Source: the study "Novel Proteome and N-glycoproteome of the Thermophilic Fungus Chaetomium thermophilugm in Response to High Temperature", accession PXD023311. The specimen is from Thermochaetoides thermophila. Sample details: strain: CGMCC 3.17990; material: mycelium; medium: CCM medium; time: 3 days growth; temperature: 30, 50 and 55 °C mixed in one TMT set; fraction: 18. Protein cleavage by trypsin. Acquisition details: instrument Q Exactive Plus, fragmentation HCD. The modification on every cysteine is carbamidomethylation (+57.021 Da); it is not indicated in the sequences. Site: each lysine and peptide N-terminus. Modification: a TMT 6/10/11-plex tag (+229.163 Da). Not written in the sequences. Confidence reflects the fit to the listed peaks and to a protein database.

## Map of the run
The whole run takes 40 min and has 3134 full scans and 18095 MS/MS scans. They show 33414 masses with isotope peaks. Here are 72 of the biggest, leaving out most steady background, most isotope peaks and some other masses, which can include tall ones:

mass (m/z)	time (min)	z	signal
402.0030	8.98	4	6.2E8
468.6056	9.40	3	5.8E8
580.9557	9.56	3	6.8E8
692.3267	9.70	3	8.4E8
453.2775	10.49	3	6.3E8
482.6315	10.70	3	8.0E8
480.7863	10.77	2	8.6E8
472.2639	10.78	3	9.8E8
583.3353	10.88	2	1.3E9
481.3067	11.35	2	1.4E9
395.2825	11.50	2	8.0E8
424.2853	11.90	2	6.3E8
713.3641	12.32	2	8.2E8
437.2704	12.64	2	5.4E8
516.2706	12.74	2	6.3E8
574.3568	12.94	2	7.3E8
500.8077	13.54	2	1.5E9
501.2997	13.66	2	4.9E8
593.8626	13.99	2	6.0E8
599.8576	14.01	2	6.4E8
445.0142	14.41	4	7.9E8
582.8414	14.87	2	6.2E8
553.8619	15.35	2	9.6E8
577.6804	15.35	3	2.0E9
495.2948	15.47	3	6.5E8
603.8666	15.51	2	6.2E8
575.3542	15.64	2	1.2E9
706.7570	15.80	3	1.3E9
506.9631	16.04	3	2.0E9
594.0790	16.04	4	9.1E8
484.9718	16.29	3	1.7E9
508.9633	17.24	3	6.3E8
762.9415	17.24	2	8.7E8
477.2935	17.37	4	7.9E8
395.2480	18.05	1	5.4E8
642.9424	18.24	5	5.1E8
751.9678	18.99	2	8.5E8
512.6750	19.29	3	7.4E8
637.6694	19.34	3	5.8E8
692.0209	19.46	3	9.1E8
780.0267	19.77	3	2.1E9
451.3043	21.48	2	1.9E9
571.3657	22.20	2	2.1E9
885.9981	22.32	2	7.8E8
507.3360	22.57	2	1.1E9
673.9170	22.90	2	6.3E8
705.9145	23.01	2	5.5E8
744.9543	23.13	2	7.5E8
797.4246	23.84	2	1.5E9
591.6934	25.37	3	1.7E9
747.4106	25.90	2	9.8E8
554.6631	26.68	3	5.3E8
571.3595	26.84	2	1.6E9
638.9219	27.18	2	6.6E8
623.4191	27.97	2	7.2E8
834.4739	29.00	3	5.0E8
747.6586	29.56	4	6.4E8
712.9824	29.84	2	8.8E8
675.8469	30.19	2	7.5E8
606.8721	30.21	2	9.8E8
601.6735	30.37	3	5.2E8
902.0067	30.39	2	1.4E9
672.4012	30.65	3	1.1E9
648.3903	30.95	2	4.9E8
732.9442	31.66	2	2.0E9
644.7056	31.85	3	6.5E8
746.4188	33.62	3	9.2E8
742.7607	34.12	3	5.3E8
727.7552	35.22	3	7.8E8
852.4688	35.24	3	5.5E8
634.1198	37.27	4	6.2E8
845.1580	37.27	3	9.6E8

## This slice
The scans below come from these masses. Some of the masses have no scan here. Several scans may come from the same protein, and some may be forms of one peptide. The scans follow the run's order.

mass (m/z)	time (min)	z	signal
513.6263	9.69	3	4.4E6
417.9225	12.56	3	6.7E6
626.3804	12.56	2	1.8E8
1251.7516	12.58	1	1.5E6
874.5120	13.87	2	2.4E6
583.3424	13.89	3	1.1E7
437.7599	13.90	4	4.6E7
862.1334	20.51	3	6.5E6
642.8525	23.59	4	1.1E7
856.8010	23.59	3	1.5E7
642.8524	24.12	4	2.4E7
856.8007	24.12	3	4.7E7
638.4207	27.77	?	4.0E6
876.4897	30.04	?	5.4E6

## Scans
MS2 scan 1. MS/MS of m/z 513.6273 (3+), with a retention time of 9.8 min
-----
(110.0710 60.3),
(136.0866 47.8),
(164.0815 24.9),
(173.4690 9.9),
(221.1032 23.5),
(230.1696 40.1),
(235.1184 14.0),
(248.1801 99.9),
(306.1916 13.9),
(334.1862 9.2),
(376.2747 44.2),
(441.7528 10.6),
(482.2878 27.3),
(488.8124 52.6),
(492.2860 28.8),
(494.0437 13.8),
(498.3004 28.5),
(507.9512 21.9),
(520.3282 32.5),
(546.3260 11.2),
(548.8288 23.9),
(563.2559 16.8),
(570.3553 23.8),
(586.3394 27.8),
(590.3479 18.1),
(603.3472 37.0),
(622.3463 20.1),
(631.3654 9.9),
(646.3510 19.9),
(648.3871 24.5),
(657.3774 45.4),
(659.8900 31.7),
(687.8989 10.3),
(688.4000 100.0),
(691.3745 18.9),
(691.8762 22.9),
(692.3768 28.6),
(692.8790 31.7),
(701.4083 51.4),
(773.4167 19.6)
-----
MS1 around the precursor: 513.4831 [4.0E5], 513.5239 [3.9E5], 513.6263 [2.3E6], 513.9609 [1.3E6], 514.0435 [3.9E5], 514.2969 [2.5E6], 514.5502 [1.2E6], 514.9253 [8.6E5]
Fragment ions:
376.27: y1 +K
520.33: y3 +GS
648.39: y4 +Q
441.75: y6++ +PH
586.34: b4
657.38: b5 +A
631.37: y4-NH3
507.95: prec-NH3+++
110.07: imm H
230.17: cleaved tag
Interpretation: ALGN[Deamidated]APHQGSK
Certainty: 0.95
From: mitochondrial processing peptidase (CTHT_0055060, G0SBW8, Chaetomium thermophilum)

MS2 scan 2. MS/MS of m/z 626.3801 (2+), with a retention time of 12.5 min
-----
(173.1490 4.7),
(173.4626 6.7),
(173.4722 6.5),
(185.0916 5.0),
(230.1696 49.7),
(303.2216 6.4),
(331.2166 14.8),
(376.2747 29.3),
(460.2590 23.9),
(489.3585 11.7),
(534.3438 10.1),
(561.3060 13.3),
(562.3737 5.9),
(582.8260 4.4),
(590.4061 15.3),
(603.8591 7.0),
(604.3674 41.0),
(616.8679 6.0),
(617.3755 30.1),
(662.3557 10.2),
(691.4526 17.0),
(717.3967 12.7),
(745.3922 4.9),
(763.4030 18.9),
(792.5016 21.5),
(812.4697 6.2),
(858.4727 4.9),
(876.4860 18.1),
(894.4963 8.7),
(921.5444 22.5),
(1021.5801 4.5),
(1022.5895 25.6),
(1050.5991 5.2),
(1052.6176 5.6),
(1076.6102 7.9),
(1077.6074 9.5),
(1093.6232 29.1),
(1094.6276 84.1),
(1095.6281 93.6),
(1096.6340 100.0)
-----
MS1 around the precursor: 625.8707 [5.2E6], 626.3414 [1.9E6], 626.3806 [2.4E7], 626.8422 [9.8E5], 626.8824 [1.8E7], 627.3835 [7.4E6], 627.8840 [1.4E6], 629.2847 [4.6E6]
Fragment ions:
376.27: y1 +K
489.36: y2 +L
590.41: y3 +T
691.45: y4 +T
792.50: y5 +T
921.54: y6 +E
331.22: b1 +T
460.26: b2 +E
561.31: b3 +T
662.36: b4 +T
763.40: b5 +T
876.49: b6 +L
745.39: b5-H2O
858.47: b6-H2O
303.22: a1
617.38: prec-H2O++
230.17: cleaved tag
Interpretation: TETTTLK
Certainty: 0.99
From: mitochondrial processing peptidase (CTHT_0055060, G0SBW8, Chaetomium thermophilum)

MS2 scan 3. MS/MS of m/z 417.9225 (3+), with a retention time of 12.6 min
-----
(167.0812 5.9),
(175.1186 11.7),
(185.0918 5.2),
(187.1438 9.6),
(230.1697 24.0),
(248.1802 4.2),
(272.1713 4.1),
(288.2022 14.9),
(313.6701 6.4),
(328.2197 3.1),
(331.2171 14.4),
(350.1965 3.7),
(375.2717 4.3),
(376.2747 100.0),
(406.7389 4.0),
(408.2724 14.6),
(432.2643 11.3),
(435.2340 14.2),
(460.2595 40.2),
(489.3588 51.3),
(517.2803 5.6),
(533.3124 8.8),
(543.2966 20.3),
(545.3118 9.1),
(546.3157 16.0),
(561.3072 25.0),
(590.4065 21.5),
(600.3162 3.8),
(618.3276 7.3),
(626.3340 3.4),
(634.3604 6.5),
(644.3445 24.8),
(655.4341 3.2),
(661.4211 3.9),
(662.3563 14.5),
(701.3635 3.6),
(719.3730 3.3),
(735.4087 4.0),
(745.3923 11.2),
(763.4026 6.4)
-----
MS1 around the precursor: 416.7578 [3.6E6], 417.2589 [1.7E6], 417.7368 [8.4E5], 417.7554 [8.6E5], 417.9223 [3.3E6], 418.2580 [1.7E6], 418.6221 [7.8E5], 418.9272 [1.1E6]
The same neutral mass as scan 2, in a different charge state and at about the same time. The peaks in common include scan 2's b1, b2, b3, b4, b5, y1, y2 and y3.
Fragment ions:
376.27: y1 +K
489.36: y2 +L
590.41: y3 +T
331.22: b1 +T
460.26: b2 +E
561.31: b3 +T
662.36: b4 +T
763.40: b5 +T
543.30: b3-H2O
644.34: b4-H2O
745.39: b5-H2O
432.26: a2
533.31: a3
634.36: a4
735.41: a5
230.17: cleaved tag
Interpretation: TETTTLK
Certainty: 0.99
From: mitochondrial processing peptidase (CTHT_0055060, G0SBW8, Chaetomium thermophilum)

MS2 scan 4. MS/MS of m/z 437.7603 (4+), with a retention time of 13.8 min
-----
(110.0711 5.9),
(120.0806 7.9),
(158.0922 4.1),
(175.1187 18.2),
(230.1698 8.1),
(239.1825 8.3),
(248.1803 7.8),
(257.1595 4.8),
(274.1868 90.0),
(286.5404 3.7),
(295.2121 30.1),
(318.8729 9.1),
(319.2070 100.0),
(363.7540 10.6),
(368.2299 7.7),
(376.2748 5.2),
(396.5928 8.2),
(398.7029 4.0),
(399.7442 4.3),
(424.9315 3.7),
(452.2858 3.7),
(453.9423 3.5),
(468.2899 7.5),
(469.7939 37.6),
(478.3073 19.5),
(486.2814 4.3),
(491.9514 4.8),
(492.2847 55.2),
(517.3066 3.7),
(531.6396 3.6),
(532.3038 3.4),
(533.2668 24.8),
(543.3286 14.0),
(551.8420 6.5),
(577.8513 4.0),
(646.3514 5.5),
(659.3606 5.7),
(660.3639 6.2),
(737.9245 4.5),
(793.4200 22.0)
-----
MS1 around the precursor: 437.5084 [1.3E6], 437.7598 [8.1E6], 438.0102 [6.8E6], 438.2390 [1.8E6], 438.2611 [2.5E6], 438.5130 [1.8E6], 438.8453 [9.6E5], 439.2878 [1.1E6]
Fragment ions:
175.12: y1 +R
274.19: y2 +V
533.27: y5 +GSD
646.35: y6 +I
793.42: y7 +F
478.31: b4++
319.21: b4+++
551.84: b5++ +F
368.23: b5+++
424.93: b7+++ +IG
453.94: b8+++ +S
737.92: b9++ +D
492.28: b9+++
158.09: y1-NH3
257.16: y2-NH3
363.75: b2-NH3++
469.79: b4-NH3++
543.33: b5-NH3++
120.08: imm F
230.17: cleaved tag
Interpretation: RKPDFIGSDVR
Certainty: 0.99
From: mitochondrial processing peptidase (CTHT_0055060, G0SBW8, Chaetomium thermophilum)

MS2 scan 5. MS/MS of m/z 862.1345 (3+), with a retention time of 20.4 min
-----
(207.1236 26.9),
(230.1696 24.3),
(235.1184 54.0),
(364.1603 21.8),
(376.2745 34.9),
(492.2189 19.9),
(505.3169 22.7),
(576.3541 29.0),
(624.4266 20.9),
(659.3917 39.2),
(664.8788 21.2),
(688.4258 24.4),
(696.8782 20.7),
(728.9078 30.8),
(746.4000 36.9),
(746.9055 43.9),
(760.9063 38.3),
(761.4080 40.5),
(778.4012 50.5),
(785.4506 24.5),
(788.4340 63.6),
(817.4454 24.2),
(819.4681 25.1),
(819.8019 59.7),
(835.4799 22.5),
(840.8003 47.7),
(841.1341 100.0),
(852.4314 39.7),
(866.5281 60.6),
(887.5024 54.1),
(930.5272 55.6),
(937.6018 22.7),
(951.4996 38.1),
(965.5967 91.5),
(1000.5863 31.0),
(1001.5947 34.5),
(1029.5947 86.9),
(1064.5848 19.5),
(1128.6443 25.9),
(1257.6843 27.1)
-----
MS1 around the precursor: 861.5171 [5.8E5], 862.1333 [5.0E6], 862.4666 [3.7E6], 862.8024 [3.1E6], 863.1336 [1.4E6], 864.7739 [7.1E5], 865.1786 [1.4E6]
Fragment ions:
376.27: y1 +K
505.32: y2 +E
576.35: y3 +A
852.43: y5 +EM[Oxidation]
951.50: y6 +V
1064.58: y7 +L
778.40: y11++
688.43: b4
930.53: b8
1029.59: b9 +V
696.88: b12++ +PHE
760.91: b13++ +Q
817.45: b14++ +L
659.39: y4-CH4SO
788.43: y5-CH4SO
887.50: y6-CH4SO
1000.59: y7-CH4SO
1128.64: y8-CH4SO
1257.68: y9-CH4SO
746.40: y11-CH4SO++
624.43: b4-CH4SO
866.53: b8-CH4SO
965.60: b9-CH4SO
1001.59: a9
840.80: prec-CH4SO+++
364.16: PHE internal
492.22: PHEQ internal
230.17: cleaved tag
746.91: y11-CH4SO++ isotope
761.41: b13++ isotope
841.13: prec-CH4SO+++ isotope
Interpretation: M[Oxidation]VLVGAGGVPHEQLVEM[Oxidation]AEK
Certainty: 0.99
From: mitochondrial processing peptidase (CTHT_0055060, G0SBW8, Chaetomium thermophilum)

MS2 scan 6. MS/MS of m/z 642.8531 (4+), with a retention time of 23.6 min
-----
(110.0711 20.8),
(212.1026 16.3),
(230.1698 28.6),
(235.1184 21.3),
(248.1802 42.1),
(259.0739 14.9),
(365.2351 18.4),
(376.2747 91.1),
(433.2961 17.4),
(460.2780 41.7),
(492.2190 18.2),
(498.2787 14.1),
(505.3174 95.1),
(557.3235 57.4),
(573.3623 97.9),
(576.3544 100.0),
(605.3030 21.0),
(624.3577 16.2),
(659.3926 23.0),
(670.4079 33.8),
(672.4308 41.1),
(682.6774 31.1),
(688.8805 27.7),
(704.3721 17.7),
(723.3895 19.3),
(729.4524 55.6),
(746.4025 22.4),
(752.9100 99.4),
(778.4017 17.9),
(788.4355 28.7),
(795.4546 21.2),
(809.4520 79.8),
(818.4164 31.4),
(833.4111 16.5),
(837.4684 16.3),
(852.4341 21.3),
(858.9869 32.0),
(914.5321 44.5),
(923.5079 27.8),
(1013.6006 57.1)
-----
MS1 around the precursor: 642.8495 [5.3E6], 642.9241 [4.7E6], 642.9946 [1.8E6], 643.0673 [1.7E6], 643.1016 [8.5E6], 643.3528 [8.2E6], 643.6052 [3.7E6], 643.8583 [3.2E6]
Against scan 5, the neutral mass is about 16.00 Da lighter. Shared peaks include that scan's y1, y2, y3, y5 and y11++. Shifted by that mass, divided by the ion's charge: that scan's b4 to 672.43, b8 to 914.53, b9 to 1013.60, b12++ to 688.88, b13++ to 752.91.
Fragment ions:
376.27: y1 +K
505.32: y2 +E
576.35: y3 +A
723.39: y4 +M[Oxidation]
852.43: y5 +E
778.40: y11++
460.28: b2 +MV
573.36: b3 +L
672.43: b4 +V
729.45: b5 +G
914.53: b8 +AGG
1013.60: b9 +V
624.36: b11++ +PH
688.88: b12++ +E
752.91: b13++ +Q
809.45: b14++ +L
858.99: b15++ +V
923.51: b16++ +E
659.39: y4-CH4SO
788.44: y5-CH4SO
746.40: y11-CH4SO++
235.12: PH internal
492.22: PHEQ internal
605.30: PHEQL internal
704.37: PHEQLV internal
110.07: imm H
230.17: cleaved tag
Interpretation: MVLVGAGGVPHEQLVEM[Oxidation]AEK
Certainty: 0.99
From: mitochondrial processing peptidase (CTHT_0055060, G0SBW8, Chaetomium thermophilum)

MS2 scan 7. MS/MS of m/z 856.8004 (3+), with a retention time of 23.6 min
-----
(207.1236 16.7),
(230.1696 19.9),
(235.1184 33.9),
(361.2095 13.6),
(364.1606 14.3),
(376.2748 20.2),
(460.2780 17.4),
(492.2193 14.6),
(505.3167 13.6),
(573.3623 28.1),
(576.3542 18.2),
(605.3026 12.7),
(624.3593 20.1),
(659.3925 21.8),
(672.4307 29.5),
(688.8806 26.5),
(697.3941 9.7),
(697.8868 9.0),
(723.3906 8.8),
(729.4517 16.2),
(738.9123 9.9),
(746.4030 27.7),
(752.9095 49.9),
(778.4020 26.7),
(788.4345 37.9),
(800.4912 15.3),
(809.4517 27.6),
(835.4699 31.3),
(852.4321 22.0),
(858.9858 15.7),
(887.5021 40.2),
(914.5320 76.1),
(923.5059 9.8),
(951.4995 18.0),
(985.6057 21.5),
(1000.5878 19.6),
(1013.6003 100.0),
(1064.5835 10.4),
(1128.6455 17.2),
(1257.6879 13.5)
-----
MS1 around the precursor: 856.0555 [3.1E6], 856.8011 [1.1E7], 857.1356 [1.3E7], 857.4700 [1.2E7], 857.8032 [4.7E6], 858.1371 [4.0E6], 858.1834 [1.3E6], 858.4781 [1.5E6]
The same neutral mass as scan 6, in a different charge state and at about the same time. The peaks in common include that scan's b15++, b16++, y1, y2, y3, y4, y5 and y11++.
Fragment ions:
376.27: y1 +K
505.32: y2 +E
576.35: y3 +A
723.39: y4 +M[Oxidation]
852.43: y5 +E
951.50: y6 +V
1064.58: y7 +L
778.40: y11++
361.21: b1 +M
460.28: b2 +V
573.36: b3 +L
672.43: b4 +V
729.45: b5 +G
800.49: b6 +A
914.53: b8 +GG
1013.60: b9 +V
624.36: b11++ +PH
688.88: b12++ +E
752.91: b13++ +Q
809.45: b14++ +L
858.99: b15++ +V
923.51: b16++ +E
659.39: y4-CH4SO
788.43: y5-CH4SO
887.50: y6-CH4SO
1000.59: y7-CH4SO
1128.65: y8-CH4SO
1257.69: y9-CH4SO
746.40: y11-CH4SO++
985.61: a9
835.47: prec-CH4SO+++
207.12: PH-CO internal
235.12: PH internal
364.16: PHE internal
492.22: PHEQ internal
605.30: PHEQL internal
230.17: cleaved tag
Interpretation: MVLVGAGGVPHEQLVEM[Oxidation]AEK
Certainty: 0.99
From: mitochondrial processing peptidase (CTHT_0055060, G0SBW8, Chaetomium thermophilum)

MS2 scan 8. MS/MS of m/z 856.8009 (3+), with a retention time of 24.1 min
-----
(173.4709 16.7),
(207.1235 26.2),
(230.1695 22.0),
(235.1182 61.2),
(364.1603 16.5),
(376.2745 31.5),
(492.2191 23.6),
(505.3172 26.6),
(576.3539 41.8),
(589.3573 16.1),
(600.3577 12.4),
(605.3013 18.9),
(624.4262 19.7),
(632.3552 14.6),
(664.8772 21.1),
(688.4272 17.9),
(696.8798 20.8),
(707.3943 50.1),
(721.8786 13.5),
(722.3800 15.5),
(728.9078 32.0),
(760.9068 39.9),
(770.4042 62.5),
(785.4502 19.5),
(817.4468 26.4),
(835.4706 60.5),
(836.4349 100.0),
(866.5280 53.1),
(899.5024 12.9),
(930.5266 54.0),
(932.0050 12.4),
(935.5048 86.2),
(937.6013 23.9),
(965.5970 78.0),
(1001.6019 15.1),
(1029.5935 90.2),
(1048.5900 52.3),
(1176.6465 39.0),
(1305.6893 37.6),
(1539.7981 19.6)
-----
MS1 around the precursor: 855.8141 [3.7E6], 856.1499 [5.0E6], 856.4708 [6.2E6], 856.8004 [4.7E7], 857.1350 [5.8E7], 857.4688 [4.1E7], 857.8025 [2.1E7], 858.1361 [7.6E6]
Same precursor as scan 7. A modification may sit on another residue here, which would move the fragments between the two sites. Shared peaks include scan 7's y1, y2 and y3.
Fragment ions:
376.27: y1 +K
505.32: y2 +E
576.35: y3 +A
707.39: y4 +M
836.43: y5 +E
935.50: y6 +V
1048.59: y7 +L
1176.65: y8 +Q
1305.69: y9 +E
721.88: y10++ +H
1539.80: y11 +P
770.40: y11++
589.36: b3 +M[Oxidation]VL
688.43: b4 +V
930.53: b8
1029.59: b9 +V
632.36: b11++ +PH
696.88: b12++ +E
760.91: b13++ +Q
817.45: b14++ +L
624.43: b4-CH4SO
866.53: b8-CH4SO
965.60: b9-CH4SO
1001.60: a9
835.47: prec-CH4SO+++
207.12: PH-CO internal
235.12: PH internal
364.16: PHE internal
492.22: PHEQ internal
605.30: PHEQL internal
230.17: cleaved tag
722.38: y10++ isotope
Interpretation: M[Oxidation]VLVGAGGVPHEQLVEMAEK
Certainty: 0.99
From: mitochondrial processing peptidase (CTHT_0055060, G0SBW8, Chaetomium thermophilum)

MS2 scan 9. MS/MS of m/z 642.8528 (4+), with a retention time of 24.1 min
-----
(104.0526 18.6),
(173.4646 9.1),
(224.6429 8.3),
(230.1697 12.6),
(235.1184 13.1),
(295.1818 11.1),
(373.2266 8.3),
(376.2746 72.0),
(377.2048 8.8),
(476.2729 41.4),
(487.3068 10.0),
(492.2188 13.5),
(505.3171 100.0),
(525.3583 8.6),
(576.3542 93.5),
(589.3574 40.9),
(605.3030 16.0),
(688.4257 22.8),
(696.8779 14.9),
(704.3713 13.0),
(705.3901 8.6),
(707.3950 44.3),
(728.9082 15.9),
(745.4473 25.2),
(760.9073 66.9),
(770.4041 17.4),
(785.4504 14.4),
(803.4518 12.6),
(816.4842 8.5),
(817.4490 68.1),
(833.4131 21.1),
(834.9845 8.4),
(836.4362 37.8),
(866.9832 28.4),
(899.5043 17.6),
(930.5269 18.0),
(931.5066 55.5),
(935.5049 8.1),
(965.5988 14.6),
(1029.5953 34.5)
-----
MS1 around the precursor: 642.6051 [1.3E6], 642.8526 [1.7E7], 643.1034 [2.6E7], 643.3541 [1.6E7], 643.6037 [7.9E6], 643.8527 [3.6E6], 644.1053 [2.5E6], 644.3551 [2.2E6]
Same precursor as scan 6. A modification may sit on another residue here, which would move the fragments between the two sites. Recurring here: that scan's y1, y2 and y3.
Fragment ions:
376.27: y1 +K
505.32: y2 +E
576.35: y3 +A
707.40: y4 +M
836.44: y5 +E
935.50: y6 +V
770.40: y11++
377.20: b1 +M[Oxidation]
476.27: b2 +V
589.36: b3 +L
688.43: b4 +V
745.45: b5 +G
816.48: b6 +A
930.53: b8 +GG
1029.60: b9 +V
696.88: b12++ +PHE
760.91: b13++ +Q
817.45: b14++ +L
866.98: b15++ +V
931.51: b16++ +E
487.31: y2-H2O
525.36: b3-CH4SO
965.60: b9-CH4SO
235.12: PH internal
492.22: PHEQ internal
605.30: PHEQL internal
704.37: PHEQLV internal
104.05: imm M
230.17: cleaved tag
Interpretation: M[Oxidation]VLVGAGGVPHEQLVEMAEK
Certainty: 0.99
From: mitochondrial processing peptidase (CTHT_0055060, G0SBW8, Chaetomium thermophilum)

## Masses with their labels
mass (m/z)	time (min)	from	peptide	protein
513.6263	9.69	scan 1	ALGN[Deamidated]APHQGSK	mitochondrial processing peptidase (G0SBW8)
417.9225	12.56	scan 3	TETTTLK	mitochondrial processing peptidase (G0SBW8)
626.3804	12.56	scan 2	TETTTLK	mitochondrial processing peptidase (G0SBW8)
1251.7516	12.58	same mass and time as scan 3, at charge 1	TETTTLK	mitochondrial processing peptidase (G0SBW8)
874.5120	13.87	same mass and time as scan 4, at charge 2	RKPDFIGSDVR	mitochondrial processing peptidase (G0SBW8)
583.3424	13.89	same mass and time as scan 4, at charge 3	RKPDFIGSDVR	mitochondrial processing peptidase (G0SBW8)
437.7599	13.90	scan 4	RKPDFIGSDVR	mitochondrial processing peptidase (G0SBW8)
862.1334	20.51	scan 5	M[Oxidation]VLVGAGGVPHEQLVEM[Oxidation]AEK	mitochondrial processing peptidase (G0SBW8)
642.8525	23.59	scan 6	MVLVGAGGVPHEQLVEM[Oxidation]AEK	mitochondrial processing peptidase (G0SBW8)
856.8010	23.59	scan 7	MVLVGAGGVPHEQLVEM[Oxidation]AEK	mitochondrial processing peptidase (G0SBW8)
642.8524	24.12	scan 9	M[Oxidation]VLVGAGGVPHEQLVEMAEK	mitochondrial processing peptidase (G0SBW8)
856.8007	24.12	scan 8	M[Oxidation]VLVGAGGVPHEQLVEMAEK	mitochondrial processing peptidase (G0SBW8)
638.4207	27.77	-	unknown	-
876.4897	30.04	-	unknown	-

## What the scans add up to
- Scans 1, 2, 3, 4, 5, 6, 7, 8 and 9: 4 peptides of mitochondrial processing peptidase (CTHT_0055060, G0SBW8, Chaetomium thermophilum). These scans cover residues 41-47, 260-279, 299-309 and 350-360 of its 513 residues.